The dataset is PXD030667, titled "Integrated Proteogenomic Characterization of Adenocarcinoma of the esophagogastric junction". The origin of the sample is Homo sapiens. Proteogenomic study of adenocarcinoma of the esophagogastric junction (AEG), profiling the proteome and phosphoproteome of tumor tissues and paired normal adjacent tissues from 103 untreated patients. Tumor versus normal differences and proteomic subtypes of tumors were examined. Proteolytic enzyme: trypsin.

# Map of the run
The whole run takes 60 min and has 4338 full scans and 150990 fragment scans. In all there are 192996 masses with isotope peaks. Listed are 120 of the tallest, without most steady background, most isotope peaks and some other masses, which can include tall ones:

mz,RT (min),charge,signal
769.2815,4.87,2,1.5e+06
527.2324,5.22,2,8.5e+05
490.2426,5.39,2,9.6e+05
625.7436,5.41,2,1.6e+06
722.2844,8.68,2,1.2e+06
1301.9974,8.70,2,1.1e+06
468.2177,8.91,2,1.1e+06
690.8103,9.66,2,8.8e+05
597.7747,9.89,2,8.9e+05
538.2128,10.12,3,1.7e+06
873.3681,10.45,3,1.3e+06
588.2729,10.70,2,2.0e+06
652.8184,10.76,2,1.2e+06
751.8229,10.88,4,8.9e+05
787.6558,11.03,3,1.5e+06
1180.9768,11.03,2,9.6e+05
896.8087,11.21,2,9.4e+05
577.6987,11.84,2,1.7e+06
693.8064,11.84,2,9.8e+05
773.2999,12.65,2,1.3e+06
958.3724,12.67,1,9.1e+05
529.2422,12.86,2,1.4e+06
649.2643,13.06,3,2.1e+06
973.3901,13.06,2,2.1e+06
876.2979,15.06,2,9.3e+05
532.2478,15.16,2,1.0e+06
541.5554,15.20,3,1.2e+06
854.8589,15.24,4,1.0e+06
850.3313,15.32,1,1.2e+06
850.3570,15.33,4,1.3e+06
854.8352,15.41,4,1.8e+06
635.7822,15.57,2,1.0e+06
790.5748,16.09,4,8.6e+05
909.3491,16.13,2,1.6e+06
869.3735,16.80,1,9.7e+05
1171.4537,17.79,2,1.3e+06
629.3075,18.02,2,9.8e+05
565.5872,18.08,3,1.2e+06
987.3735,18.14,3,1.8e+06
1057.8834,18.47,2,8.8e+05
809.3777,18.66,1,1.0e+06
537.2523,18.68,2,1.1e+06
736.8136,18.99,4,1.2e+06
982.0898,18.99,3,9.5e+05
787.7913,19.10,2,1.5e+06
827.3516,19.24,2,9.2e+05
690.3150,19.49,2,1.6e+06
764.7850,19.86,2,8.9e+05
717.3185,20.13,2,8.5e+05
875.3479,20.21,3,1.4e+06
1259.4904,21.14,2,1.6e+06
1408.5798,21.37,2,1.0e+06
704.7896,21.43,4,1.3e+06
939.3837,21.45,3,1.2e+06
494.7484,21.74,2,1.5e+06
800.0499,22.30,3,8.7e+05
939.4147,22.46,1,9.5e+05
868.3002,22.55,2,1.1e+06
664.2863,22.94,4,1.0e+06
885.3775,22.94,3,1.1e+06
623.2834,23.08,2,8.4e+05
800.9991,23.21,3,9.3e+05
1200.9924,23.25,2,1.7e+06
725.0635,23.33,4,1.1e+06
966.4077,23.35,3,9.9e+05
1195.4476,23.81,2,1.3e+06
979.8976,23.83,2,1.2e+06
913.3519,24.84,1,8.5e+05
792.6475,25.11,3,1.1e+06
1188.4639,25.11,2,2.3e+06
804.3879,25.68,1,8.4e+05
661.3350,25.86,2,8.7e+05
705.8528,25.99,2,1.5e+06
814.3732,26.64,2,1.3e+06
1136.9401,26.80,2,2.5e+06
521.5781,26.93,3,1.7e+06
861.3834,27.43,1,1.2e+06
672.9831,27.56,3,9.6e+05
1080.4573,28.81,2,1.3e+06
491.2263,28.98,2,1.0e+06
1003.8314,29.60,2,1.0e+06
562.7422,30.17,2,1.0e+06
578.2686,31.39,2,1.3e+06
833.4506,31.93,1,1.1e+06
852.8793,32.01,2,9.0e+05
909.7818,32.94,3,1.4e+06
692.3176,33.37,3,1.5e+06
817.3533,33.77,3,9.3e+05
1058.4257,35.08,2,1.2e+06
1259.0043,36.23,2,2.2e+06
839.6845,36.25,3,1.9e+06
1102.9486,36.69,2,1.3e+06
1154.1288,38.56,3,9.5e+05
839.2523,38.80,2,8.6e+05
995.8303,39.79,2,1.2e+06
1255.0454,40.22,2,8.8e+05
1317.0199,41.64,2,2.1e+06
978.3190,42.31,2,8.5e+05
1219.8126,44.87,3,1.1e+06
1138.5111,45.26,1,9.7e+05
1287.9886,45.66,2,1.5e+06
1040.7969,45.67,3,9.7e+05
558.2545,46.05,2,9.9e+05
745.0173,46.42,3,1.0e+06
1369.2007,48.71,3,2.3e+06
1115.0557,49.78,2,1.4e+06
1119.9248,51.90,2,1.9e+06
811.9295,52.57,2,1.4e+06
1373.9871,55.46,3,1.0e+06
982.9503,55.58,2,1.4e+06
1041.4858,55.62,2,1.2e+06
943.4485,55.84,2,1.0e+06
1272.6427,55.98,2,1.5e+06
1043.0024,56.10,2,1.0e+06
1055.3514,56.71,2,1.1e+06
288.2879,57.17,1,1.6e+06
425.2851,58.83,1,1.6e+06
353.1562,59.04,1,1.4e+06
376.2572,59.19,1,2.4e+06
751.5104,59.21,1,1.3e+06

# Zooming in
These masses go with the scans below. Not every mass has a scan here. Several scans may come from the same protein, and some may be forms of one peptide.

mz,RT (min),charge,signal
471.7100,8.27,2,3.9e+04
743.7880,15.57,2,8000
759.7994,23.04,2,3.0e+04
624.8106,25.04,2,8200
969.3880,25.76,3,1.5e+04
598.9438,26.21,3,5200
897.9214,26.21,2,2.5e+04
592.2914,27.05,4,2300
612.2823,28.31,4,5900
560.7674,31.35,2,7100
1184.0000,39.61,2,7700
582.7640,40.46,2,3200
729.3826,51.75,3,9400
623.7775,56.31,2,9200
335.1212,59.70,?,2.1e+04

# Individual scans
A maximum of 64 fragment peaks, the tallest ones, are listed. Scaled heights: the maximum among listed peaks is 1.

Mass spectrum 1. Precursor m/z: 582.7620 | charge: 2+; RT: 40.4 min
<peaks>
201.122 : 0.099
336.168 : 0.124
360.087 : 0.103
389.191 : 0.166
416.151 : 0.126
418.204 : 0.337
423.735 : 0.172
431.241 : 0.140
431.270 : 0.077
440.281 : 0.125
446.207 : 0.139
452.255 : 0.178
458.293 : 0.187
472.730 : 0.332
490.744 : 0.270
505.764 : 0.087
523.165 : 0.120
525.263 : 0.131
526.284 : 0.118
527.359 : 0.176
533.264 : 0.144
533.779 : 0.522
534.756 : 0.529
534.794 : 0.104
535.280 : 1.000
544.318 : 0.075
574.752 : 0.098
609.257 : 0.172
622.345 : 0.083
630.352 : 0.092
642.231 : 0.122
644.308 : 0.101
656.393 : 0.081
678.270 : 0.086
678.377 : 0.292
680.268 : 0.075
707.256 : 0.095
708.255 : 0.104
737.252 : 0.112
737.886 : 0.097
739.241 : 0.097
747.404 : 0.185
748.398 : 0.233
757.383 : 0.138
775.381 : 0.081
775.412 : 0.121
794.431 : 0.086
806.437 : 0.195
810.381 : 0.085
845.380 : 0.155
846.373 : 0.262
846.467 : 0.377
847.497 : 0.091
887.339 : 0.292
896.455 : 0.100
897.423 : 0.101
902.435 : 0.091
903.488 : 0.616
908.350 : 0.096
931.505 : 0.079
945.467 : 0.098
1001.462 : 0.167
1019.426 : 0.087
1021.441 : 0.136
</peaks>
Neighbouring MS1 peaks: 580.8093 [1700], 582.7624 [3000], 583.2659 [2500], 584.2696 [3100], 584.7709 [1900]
Explained peaks: y4 at 458.293; y6 at 678.377; y7 at 845.380; y8++ at 472.730; y9 at 1001.462; b6 at 707.256; y4-H2O at 440.281; y7-H3PO4 at 747.404; y8-H3PO4 at 846.467; y8-H3PO4++ at 423.735; y9-H3PO4 at 903.488; y9-H3PO4++ at 452.255; b5-H3PO4 at 446.207; b6-H3PO4 at 609.257; b8-H2O at 887.339; prec-H3PO4++ at 533.779
Interpretation: YGVS[Phospho]GYPTLK (confidence 99%)
Source protein: Protein disulfide-isomerase A3 (PDIA3, P30101)

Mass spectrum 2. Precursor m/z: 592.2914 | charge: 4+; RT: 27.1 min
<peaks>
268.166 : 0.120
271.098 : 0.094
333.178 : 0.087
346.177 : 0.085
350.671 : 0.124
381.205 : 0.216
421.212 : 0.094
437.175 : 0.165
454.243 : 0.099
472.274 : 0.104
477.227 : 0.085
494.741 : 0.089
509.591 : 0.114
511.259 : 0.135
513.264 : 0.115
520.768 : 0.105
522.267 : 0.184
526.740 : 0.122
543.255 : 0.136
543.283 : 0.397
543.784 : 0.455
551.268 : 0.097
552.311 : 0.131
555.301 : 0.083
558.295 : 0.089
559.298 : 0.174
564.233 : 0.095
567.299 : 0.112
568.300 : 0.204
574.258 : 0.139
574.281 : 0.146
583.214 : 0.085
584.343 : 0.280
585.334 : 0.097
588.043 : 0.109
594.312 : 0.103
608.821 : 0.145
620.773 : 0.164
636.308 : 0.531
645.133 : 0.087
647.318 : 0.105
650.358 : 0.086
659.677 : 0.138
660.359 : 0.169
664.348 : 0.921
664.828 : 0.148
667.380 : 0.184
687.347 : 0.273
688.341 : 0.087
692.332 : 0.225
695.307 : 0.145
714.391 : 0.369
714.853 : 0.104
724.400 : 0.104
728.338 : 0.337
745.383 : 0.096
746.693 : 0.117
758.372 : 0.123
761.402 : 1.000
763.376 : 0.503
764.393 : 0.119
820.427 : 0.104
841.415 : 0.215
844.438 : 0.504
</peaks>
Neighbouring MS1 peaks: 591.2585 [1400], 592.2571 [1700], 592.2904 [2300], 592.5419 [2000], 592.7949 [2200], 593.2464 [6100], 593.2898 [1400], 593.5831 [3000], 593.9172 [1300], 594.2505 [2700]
Explained peaks: y5 at 567.299; y6 at 664.348; y7 at 761.402; y7++ at 381.205; y13++ at 714.853; y14++ at 763.376; y19+++ at 692.332; y20+++ at 746.693; b6 at 728.338; b7 at 841.415; b7++ at 421.212; y6-NH3 at 647.318; y8-H3PO4 at 844.438; y14-H3PO4++ at 714.391; b5-NH3 at 574.258; b9-H2O++ at 511.259; b10-NH3++ at 568.300; prec-NH3++++ at 588.043; int. PDSH at 437.175
Interpretation: KYPDSHLPTLGSKT[Phospho]PPASPHR (confidence 70%); or KYPDSHLPTLGS[Phospho]KTPPASPHR (confidence 10%); or other (confidence 20%)
Localization is not certain.
Source protein: Sickle tail protein homolog (KIAA1217, Q5T5P2)

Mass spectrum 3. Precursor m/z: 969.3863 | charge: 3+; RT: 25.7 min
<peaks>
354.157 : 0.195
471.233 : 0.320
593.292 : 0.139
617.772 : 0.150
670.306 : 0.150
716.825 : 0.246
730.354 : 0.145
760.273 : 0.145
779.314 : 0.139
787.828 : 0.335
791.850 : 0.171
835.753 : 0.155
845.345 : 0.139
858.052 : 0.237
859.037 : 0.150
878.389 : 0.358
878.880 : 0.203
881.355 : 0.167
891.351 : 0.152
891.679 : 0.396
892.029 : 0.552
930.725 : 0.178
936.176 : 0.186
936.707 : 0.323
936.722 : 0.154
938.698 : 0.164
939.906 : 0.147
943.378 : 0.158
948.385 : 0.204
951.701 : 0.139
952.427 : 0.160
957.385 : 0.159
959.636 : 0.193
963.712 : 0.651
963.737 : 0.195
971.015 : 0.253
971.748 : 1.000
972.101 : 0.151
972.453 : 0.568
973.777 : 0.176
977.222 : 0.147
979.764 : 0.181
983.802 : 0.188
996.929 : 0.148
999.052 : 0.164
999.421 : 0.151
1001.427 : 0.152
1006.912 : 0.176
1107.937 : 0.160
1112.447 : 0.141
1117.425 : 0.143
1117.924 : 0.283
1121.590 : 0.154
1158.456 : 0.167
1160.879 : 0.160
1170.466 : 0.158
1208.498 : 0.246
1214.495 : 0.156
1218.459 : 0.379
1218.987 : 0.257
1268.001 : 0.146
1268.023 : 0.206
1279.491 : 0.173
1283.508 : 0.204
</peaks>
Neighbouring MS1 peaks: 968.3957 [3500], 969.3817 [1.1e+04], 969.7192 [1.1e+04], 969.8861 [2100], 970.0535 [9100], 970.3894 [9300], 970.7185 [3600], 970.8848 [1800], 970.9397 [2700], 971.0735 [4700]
Explained peaks: y19++ at 1117.425; y21++ at 1218.459; y22++ at 1268.001; y23+++ at 891.351; b4 at 471.233; b14++ at 787.828; b15++ at 845.345; y11-H3PO4++ at 617.772; y22-H3PO4++ at 1218.987; b3-H2O at 354.157; b14-NH3++ at 779.314; prec-H3PO4+++ at 936.722; prec-NH3+++ at 963.712; y23+++ isotope at 891.679; y19++ isotope at 1117.924
Interpretation: FSHVDSPNSEC[Carbamidomethyl]KGEDATDDQFES[Phospho]PK (confidence 45%); or FSHVDSPNSEC[Carbamidomethyl]KGEDAT[Phospho]DDQFESPK (confidence 15%); or other (confidence 40%)
Localization is not certain.
Source protein: Sickle tail protein homolog (KIAA1217, Q5T5P2), if the peptide is right

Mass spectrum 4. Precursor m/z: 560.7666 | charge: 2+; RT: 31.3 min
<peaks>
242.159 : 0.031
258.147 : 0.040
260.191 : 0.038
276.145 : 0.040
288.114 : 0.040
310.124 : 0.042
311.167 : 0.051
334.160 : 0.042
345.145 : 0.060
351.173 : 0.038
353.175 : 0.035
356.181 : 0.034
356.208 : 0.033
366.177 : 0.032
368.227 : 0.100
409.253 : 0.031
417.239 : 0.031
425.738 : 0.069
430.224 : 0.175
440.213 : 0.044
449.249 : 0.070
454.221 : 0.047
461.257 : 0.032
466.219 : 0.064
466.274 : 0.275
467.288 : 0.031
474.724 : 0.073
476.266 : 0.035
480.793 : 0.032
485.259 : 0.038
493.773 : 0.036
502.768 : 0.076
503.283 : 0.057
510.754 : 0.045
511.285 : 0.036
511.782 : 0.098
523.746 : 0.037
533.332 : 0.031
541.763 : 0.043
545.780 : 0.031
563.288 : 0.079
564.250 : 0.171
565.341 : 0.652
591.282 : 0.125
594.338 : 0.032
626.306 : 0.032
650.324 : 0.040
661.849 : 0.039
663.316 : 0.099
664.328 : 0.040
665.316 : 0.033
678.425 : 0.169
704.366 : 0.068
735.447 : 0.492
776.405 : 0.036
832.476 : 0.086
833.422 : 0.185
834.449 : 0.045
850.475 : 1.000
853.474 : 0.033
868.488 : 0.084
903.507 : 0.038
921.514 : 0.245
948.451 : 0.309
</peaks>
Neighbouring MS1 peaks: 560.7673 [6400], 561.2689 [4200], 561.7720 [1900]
Explained peaks: y2 at 260.191; y4 at 564.250; y5 at 663.316; y6 at 776.405; y7 at 833.422; y8 at 948.451; y8++ at 474.724; b3 at 288.114; b4 at 345.145; y4-H3PO4 at 466.274; y5-H3PO4 at 565.341; y6-H3PO4 at 678.425; y7-H3PO4 at 735.447; y7-H3PO4++ at 368.227; y8-H3PO4 at 850.475; y8-H3PO4++ at 425.738; y8-NH3++ at 466.219; y9-H3PO4 at 921.514; y9-H3PO4++ at 461.257; b5-H2O at 440.213; b7-H3PO4 at 626.306; prec-H3PO4++ at 511.782
Interpretation: TADGIVS[Phospho]HLK (confidence 99%)
Source protein: Protein disulfide-isomerase A3 (PDIA3, P30101)

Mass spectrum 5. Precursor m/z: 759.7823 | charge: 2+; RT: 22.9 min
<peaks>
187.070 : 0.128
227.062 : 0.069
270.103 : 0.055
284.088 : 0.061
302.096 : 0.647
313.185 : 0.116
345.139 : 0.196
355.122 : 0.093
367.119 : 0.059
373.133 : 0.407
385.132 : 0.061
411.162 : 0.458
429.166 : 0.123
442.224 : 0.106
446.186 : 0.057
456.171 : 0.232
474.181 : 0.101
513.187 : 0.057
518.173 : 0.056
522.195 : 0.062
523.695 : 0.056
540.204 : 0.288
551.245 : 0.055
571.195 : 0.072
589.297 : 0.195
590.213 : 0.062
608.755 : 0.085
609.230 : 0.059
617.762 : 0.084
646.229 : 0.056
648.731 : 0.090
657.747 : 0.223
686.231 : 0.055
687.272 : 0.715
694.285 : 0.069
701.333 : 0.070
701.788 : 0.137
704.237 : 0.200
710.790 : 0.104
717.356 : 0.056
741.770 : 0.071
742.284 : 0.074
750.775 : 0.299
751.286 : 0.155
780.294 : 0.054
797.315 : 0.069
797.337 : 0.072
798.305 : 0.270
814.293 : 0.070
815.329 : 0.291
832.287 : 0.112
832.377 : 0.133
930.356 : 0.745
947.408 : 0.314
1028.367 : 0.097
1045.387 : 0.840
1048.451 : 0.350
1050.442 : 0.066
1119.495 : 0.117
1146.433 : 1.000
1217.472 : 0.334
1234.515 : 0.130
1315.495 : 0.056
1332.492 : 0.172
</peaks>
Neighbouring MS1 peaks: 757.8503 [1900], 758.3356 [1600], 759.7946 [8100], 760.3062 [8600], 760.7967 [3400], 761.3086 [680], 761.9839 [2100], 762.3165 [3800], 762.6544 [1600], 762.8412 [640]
Explained peaks: y3 at 411.162; y4 at 540.204; y5 at 687.272; y6 at 815.329; y7 at 930.356; y8 at 1045.387; y9 at 1146.433; y10 at 1217.472; y11 at 1332.492; b2 at 187.070; b3 at 302.096; b4 at 373.133; b5 at 474.181; b7 at 704.237; b8 at 832.287; y3-H3PO4 at 313.185; y4-H3PO4 at 442.224; y4-H2O at 522.195; y5-H3PO4 at 589.297; y6-H3PO4 at 717.356; y6-H2O at 797.315; y6-NH3 at 798.305; y7-H3PO4 at 832.377; y8-H3PO4 at 947.408; y9-H3PO4 at 1048.451; y10-H3PO4 at 1119.495; y11-H3PO4 at 1234.515; y11-H3PO4++ at 617.762; y11-H2O++ at 657.747; b3-H2O at 284.088; b4-H2O at 355.122; b5-H2O at 456.171; b6-H2O at 571.195; a4 at 345.139; a5 at 446.186; prec-H3PO4++ at 710.790; prec-H2O++ at 750.775
Interpretation: GEDATDDQFES[Phospho]PK (confidence 90%); or GEDATDDQFEPS[Phospho]K (confidence 10%)
These differ by one swap of neighbours.
Source protein: Sickle tail protein homolog (KIAA1217, Q5T5P2)

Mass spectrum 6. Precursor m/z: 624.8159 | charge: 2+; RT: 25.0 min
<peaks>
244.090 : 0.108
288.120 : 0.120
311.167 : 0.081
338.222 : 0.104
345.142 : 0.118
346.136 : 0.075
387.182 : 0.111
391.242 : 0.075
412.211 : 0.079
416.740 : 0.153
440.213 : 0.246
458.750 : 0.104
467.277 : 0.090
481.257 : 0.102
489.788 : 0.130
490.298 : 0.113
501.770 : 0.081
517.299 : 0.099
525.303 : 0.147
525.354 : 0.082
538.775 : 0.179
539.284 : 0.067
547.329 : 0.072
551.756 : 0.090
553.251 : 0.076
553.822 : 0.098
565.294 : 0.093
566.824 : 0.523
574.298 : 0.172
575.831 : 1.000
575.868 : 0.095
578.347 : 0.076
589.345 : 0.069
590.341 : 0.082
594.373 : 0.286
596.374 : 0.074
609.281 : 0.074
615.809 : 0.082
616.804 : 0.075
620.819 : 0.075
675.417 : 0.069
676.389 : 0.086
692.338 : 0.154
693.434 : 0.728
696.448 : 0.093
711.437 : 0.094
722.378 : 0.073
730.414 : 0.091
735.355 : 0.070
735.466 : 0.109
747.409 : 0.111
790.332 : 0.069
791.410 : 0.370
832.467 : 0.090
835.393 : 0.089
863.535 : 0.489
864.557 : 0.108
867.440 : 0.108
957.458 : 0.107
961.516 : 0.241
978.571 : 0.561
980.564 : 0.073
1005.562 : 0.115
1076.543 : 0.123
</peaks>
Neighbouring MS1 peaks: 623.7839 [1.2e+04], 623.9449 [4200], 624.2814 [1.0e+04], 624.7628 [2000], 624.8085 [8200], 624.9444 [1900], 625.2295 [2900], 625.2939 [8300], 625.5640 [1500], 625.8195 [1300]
Against scan 4, this peptide measures about 128.10 Da heavier. Recurring here: that scan's b3 and b4. Shifted by that mass, divided by the ion's charge: that scan's y4 to 692.338 (y5 here), y5 to 791.410 (y6 here), y7 to 961.516 (y8 here), y8 to 1076.543 (y9 here), y8++ to 538.775 (y9++ here).
Explained peaks: y4 at 525.354; y5 at 692.338; y6 at 791.410; y8 at 961.516; y8++ at 481.257; y9 at 1076.543; y9++ at 538.775; y10++ at 574.298; b3 at 288.120; b4 at 345.142; b10++ at 551.756; y5-H3PO4 at 594.373; y6-H3PO4 at 693.434; y8-H3PO4 at 863.535; y9-H3PO4 at 978.571; y9-H3PO4++ at 489.788; y10-H3PO4++ at 525.303; y10-H2O++ at 565.294; b5-H2O at 440.213; b6-H2O at 539.284; prec-H3PO4++ at 575.831; prec-H2O++ at 615.809; int. ADG at 244.090
Interpretation: TADGIVS[Phospho]HLKK (confidence 99%)
Source protein: Protein disulfide-isomerase A3 (PDIA3, P30101)

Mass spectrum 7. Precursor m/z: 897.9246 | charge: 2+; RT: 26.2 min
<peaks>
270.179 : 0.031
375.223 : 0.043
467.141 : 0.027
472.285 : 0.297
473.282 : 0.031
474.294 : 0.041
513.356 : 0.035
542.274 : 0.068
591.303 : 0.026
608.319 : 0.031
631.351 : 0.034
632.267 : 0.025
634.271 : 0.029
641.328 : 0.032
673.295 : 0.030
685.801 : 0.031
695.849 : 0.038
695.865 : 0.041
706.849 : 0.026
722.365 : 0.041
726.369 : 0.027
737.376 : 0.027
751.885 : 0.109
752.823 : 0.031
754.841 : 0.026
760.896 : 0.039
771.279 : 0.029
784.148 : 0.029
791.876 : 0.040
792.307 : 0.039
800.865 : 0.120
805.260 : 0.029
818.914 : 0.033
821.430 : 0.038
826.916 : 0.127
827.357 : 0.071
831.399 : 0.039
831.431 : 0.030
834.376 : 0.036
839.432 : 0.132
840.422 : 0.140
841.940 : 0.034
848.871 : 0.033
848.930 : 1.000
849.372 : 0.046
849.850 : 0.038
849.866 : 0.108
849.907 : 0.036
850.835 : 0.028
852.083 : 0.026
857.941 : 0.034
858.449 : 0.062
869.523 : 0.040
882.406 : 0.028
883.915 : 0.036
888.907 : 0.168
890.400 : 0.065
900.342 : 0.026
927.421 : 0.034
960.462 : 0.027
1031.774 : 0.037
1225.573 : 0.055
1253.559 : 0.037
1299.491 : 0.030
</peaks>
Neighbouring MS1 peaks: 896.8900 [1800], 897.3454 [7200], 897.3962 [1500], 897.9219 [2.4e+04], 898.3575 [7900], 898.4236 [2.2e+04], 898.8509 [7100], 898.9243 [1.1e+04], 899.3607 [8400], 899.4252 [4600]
Explained peaks: y4 at 472.285; y7 at 827.357; y11 at 1253.559; b4 at 542.274; b7 at 839.432; y13-H3PO4++ at 706.849; b7-H2O at 821.430; b11-H3PO4 at 1225.573; prec-H3PO4++ at 848.930; prec-H2O++ at 888.907
Interpretation: RQEQPSIESTS[Phospho]PISR (confidence 70%); or RQEQPSIES[Phospho]TSPISR (confidence 15%); or other (confidence 15%)
Localization is not certain.
Source protein: Sickle tail protein homolog (KIAA1217, Q5T5P2)

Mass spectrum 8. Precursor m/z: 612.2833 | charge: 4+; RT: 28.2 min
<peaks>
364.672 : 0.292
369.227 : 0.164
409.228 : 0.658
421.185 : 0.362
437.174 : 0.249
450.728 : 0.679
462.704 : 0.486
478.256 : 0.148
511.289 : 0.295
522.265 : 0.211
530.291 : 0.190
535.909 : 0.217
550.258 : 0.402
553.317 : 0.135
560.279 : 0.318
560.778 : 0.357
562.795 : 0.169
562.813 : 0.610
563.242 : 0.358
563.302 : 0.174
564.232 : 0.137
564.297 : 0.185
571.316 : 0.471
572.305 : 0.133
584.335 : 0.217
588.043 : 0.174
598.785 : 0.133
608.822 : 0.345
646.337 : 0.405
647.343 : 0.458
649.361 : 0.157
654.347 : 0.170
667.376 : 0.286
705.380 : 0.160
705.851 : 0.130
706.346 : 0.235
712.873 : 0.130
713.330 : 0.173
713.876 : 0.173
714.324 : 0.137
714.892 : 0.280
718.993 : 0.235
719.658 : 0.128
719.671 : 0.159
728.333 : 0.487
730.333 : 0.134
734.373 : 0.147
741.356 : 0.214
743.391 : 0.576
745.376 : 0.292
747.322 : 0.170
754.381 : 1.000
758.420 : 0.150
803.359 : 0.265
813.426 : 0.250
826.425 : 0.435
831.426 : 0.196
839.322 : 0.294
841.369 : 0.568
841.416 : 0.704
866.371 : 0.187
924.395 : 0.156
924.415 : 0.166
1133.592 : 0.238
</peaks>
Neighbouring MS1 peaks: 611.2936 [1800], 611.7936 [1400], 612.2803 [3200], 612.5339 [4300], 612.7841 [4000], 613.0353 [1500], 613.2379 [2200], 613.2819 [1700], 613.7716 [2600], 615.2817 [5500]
Explained peaks: y3 at 409.228; y7 at 841.369; y7++ at 421.185; y14++ at 803.359; y14+++ at 535.909; y19+++ at 718.993; b6 at 728.333; b6++ at 364.672; b7 at 841.416; b13++ at 712.873; y6-H3PO4 at 646.337; y7-H3PO4 at 743.391; y8-H3PO4++ at 462.704; y11-H3PO4++ at 598.785; y13-H3PO4++ at 705.851; a7 at 813.426; int. PDSH at 437.174; int. PDSHL at 550.258; int. PTLGSK at 584.335
Interpretation: KYPDSHLPTLGSKT[Phospho]PPAS[Phospho]PHR (confidence 95%)
Source protein: Sickle tail protein homolog (KIAA1217, Q5T5P2)

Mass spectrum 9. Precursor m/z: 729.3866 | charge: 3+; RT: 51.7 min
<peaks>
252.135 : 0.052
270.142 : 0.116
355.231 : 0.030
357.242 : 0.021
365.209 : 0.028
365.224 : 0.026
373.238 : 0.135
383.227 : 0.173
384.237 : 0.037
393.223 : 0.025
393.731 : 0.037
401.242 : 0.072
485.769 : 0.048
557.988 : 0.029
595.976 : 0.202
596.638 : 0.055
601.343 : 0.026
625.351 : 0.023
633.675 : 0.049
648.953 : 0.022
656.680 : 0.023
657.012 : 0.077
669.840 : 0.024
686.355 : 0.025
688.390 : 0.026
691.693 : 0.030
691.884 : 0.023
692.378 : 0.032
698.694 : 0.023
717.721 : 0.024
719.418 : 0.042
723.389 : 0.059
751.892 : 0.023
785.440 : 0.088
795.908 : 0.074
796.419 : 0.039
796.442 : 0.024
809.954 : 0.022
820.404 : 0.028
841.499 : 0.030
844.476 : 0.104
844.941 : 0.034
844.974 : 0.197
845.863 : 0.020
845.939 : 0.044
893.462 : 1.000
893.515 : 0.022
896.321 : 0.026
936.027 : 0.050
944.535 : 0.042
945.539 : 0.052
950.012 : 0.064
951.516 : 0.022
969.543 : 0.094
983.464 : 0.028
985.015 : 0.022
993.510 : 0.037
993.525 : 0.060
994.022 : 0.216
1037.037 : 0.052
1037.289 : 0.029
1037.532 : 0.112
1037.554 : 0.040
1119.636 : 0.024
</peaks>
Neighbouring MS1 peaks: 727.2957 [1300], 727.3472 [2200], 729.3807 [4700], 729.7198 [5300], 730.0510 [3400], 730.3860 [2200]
Explained peaks: y6 at 688.390; y7 at 785.440; y7++ at 393.223; y9 at 969.543; y13++ at 751.892; y15++ at 844.941; y16++ at 893.462; y17++ at 950.012; y17+++ at 633.675; y18++ at 993.525; y19++ at 1037.037; y19+++ at 691.693; b4 at 401.242; y9-H2O at 951.516; y16-H3PO4++ at 844.476; y18-H3PO4++ at 944.535; y18-NH3++ at 985.015; b3-H2O at 270.142; b4-H2O at 383.227; b11-H3PO4 at 1119.636; b16-NH3++ at 820.404; prec-H2O+++ at 723.389; y16-H3PO4++ isotope at 844.974; y19++ isotope at 1037.532
Interpretation: ISSLPVSRPIS[Phospho]PSPSAILER (confidence 85%); or other (confidence 15%)
Source protein: Sickle tail protein homolog (KIAA1217, Q5T5P2)

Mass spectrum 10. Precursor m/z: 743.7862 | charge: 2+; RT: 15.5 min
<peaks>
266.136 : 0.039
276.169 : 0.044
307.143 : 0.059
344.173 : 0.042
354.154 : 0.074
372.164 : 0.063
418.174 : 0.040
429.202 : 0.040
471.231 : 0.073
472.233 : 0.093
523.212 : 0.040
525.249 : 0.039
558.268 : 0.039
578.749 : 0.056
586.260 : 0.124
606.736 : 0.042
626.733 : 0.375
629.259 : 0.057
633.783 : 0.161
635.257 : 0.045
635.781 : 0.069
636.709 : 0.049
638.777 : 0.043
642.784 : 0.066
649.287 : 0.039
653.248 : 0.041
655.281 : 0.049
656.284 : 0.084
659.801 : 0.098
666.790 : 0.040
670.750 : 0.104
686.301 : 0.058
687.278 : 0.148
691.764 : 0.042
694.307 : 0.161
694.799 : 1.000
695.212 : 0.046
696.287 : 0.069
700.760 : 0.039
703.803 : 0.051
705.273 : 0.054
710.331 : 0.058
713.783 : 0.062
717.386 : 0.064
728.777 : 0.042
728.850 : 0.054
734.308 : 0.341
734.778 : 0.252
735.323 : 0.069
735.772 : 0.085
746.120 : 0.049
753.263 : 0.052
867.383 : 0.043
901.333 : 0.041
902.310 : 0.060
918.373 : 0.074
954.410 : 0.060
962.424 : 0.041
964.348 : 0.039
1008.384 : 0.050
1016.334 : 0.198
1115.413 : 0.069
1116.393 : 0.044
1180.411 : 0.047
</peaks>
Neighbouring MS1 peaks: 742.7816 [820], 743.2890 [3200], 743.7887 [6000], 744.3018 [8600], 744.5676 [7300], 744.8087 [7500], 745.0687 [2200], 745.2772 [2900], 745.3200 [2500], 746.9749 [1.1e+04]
Explained peaks: y2 at 307.143; y4 at 523.212; y6 at 734.308; y8 at 1016.334; y9 at 1115.413; y10++ at 626.733; b3 at 372.164; b4 at 471.231; b5 at 586.260; b6 at 753.263; b8 at 964.348; b10 at 1180.411; y3-H2O at 418.174; y8-H3PO4 at 918.373; b3-H2O at 354.154; b6-H3PO4 at 655.281; a3 at 344.173; prec-H3PO4++ at 694.799; prec-H2O++ at 734.778
Interpretation: FSHVDS[Phospho]PNSEC[Carbamidomethyl]K (confidence 99%)
Source protein: Sickle tail protein homolog (KIAA1217, Q5T5P2)

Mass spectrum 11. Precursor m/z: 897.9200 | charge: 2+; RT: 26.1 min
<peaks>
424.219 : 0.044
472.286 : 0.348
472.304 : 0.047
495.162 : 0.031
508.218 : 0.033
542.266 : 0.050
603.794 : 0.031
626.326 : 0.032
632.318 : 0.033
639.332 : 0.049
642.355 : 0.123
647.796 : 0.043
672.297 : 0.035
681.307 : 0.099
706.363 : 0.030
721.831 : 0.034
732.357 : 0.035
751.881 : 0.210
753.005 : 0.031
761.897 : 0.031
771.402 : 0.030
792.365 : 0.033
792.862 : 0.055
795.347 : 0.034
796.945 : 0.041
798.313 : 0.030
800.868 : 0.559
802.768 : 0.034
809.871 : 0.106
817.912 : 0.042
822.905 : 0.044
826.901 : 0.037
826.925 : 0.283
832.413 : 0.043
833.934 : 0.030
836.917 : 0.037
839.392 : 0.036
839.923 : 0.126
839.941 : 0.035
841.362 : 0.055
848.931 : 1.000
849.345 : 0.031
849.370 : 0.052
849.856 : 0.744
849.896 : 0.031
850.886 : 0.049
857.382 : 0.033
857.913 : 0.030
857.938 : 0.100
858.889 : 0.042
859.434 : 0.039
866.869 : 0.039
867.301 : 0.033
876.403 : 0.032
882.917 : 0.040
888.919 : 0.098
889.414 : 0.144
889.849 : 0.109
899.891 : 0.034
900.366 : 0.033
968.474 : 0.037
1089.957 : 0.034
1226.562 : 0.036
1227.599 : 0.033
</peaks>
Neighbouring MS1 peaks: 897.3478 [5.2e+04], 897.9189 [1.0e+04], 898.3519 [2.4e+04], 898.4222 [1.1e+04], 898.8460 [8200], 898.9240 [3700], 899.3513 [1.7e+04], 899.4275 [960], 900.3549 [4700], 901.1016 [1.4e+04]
Explained peaks: y4 at 472.286; b4 at 542.266; b5 at 639.332; b8 at 968.474; y6-H3PO4 at 642.355; prec-H3PO4++ at 848.931; prec-H2O++ at 888.919; prec-NH3++ at 889.414
Interpretation: RQEQPSIESTS[Phospho]PISR (confidence 65%); or RQEQPSIES[Phospho]TSPISR (confidence 10%); or RQEQPSIEST[Phospho]SPISR (confidence 5%)
Localization is not certain.
Source protein: Sickle tail protein homolog (KIAA1217, Q5T5P2)

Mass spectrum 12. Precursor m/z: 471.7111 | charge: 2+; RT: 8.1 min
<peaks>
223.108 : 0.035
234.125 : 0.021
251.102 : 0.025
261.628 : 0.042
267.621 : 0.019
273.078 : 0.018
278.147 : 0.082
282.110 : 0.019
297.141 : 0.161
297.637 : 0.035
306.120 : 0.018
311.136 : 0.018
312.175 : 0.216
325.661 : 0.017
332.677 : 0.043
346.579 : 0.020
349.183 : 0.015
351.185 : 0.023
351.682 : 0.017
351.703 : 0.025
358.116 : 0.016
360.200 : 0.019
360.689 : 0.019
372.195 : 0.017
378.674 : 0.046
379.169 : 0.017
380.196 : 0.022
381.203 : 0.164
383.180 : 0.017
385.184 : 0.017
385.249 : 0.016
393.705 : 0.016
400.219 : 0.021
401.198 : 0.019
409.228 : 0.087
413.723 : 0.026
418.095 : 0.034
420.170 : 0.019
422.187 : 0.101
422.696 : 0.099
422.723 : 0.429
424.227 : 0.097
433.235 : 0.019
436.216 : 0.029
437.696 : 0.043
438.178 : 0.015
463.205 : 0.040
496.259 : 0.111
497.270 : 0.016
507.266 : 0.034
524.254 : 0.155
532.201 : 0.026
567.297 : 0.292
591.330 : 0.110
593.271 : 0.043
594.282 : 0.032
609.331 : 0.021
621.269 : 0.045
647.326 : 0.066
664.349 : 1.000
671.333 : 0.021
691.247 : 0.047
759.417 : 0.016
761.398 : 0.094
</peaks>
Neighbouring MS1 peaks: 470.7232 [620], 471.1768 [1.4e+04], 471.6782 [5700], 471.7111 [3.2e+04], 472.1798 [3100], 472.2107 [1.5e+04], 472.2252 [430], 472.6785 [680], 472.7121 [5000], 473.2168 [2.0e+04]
Explained peaks: y2 at 312.175; y3 at 409.228; y4 at 496.259; y5 at 567.297; y6 at 664.349; y6++ at 332.677; y7 at 761.398; y7++ at 381.203; y6-NH3 at 647.326; y7-H2O++ at 372.195; b3-H3PO4 at 278.147; b3-H2O at 358.116; b4-H3PO4 at 349.183; b5-H3PO4 at 436.216; prec-H3PO4++ at 422.723
Interpretation: T[Phospho]PPASPHR (confidence 99%)
Source protein: Sickle tail protein homolog (KIAA1217, Q5T5P2)

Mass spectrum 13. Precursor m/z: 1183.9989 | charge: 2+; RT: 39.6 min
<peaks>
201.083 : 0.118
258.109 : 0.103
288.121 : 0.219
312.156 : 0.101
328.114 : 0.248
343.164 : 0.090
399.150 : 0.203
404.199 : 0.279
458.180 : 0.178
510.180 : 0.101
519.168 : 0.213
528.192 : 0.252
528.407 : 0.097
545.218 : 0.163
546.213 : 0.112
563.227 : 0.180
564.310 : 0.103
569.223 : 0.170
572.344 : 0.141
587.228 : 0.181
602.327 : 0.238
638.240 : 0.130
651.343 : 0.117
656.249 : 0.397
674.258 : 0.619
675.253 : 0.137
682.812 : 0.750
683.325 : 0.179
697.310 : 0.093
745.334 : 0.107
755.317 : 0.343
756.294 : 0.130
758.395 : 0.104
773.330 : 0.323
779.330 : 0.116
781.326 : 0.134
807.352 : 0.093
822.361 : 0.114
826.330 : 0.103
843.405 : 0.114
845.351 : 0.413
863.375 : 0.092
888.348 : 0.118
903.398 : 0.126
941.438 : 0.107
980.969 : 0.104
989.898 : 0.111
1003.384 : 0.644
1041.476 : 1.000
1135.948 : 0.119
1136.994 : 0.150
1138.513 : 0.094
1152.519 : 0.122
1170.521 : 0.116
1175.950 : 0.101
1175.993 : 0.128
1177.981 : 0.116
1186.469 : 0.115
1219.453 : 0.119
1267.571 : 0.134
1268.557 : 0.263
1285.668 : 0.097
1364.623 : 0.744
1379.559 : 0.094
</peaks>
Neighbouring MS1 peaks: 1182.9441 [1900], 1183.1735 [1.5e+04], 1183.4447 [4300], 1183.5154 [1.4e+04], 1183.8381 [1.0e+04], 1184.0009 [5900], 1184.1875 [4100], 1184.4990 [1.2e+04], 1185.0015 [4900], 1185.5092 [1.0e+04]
Explained peaks: y5 at 602.327; y6 at 845.351; y8 at 1041.476; y9 at 1170.521; y10 at 1267.571; y11 at 1364.623; y11++ at 682.812; b5 at 546.213; b6 at 674.258; b7 at 773.330; b8 at 888.348; b9 at 1003.384; y9-H2O at 1152.519; b3-H2O at 328.114; b4-H2O at 399.150; b5-H2O at 528.192; b6-H2O at 656.249; b7-H2O at 755.317; b7-NH3 at 756.294; a7 at 745.334; int. EQ at 258.109; int. ESA at 288.121; int. QVD at 343.164
Interpretation: EESAEQVDDPPEPVY[Phospho]ANIER (confidence 99%)
Source protein: Rho GTPase-activating protein 27 (ARHGAP27, Q6ZUM4)

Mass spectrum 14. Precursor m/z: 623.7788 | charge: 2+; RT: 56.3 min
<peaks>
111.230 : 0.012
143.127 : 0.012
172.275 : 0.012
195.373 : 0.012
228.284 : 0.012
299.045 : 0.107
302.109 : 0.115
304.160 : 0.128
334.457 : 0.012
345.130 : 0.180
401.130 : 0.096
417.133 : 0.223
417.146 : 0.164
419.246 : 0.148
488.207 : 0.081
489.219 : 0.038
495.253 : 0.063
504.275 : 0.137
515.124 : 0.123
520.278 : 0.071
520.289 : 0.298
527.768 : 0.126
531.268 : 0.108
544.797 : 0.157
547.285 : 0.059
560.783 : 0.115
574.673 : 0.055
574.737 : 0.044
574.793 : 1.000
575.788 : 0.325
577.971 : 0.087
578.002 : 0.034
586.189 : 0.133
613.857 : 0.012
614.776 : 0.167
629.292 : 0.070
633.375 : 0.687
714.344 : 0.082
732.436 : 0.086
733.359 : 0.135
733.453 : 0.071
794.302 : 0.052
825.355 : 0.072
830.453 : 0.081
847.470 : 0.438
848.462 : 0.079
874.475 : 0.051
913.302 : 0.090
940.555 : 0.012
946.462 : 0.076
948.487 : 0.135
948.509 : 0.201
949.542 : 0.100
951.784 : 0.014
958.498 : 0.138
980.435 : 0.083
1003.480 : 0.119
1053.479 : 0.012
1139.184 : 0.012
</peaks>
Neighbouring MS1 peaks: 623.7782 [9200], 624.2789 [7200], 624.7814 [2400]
Explained peaks: y3 at 419.246; y4 at 520.289; y5 at 633.375; y6 at 732.436; y7 at 847.470; y8 at 948.509; b2 at 299.045; b4 at 515.124; y7-NH3 at 830.453; y9-H2O++ at 531.268; b4-H3PO4 at 417.146; b6-H3PO4 at 629.292; prec-H3PO4++ at 574.793; prec-H2O++ at 614.776
Interpretation: S[Phospho]MTDVLTMLR (confidence 99%)
Source protein: Sickle tail protein homolog (KIAA1217, Q5T5P2)

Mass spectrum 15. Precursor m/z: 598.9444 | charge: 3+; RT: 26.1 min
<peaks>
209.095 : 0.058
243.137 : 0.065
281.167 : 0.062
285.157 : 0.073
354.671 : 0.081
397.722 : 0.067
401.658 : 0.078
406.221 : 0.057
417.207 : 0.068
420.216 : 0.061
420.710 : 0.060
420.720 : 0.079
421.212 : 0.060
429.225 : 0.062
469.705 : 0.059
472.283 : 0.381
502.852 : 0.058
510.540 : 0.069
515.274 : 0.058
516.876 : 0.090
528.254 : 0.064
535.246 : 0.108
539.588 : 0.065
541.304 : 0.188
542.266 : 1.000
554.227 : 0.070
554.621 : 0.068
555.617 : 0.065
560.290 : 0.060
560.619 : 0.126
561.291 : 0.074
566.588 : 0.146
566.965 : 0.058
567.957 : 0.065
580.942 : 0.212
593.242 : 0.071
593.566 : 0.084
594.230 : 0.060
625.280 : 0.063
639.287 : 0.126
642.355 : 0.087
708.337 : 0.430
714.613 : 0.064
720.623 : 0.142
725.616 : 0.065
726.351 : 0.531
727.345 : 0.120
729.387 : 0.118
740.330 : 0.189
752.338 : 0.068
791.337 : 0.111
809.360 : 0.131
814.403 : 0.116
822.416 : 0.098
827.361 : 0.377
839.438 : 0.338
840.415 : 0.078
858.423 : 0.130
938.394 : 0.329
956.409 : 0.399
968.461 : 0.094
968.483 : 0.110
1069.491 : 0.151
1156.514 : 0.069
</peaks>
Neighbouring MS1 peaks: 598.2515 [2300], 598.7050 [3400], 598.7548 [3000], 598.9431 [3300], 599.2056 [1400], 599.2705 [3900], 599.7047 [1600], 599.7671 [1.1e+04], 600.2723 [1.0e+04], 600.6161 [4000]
Explained peaks: y4 at 472.283; y5 at 639.287; y6 at 740.330; y7 at 827.361; y8 at 956.409; y9 at 1069.491; y9++ at 535.246; y10 at 1156.514; b4 at 542.266; b6 at 726.351; b7 at 839.438; b7++ at 420.216; b8 at 968.483; b9++ at 528.254; y5-H3PO4 at 541.304; y6-H3PO4 at 642.355; y7-H3PO4 at 729.387; y7-H2O at 809.360; y8-H3PO4 at 858.423; y8-H2O at 938.394; y8-H2O++ at 469.705; b6-H2O at 708.337; b6-H2O++ at 354.671; b7-NH3 at 822.416
Interpretation: RQEQPSIESTS[Phospho]PISR (confidence 98%)
Source protein: Sickle tail protein homolog (KIAA1217, Q5T5P2)

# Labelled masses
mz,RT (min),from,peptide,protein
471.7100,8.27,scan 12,T[Phospho]PPASPHR,KIAA1217
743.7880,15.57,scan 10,FSHVDS[Phospho]PNSEC[Carbamidomethyl]K,KIAA1217
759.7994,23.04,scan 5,GEDATDDQFES[Phospho]PK,KIAA1217
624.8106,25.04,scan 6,TADGIVS[Phospho]HLKK,PDIA3
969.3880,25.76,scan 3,FSHVDSPNSEC[Carbamidomethyl]KGEDATDDQFES[Phospho]PK (only a guess),"KIAA1217, if the peptide is right"
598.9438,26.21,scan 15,RQEQPSIESTS[Phospho]PISR,KIAA1217
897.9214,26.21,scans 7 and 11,RQEQPSIESTS[Phospho]PISR (site uncertain),KIAA1217
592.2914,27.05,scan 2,KYPDSHLPTLGSKT[Phospho]PPASPHR (site uncertain),KIAA1217
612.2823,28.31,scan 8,KYPDSHLPTLGSKT[Phospho]PPAS[Phospho]PHR,KIAA1217
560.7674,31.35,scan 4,TADGIVS[Phospho]HLK,PDIA3
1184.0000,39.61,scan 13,EESAEQVDDPPEPVY[Phospho]ANIER,ARHGAP27
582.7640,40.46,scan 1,YGVS[Phospho]GYPTLK,PDIA3
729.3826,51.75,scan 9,ISSLPVSRPIS[Phospho]PSPSAILER,KIAA1217
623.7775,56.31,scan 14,S[Phospho]MTDVLTMLR,KIAA1217
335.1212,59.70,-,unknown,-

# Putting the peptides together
- Scans 1, 4 and 6: 3 peptides of Protein disulfide-isomerase A3 (PDIA3, P30101). These scans cover residues 95-104 and 120-130 of its 505 residues.
- Scans 2, 5, 7, 8, 9, 10, 11, 12, 14 and 15: 7 peptides of Sickle tail protein homolog (KIAA1217, Q5T5P2). These scans cover residues 351-370, 457-477, 809-818, 1546-1570 and 1640-1654 of its 1943 residues. Scan 3 may belong here too.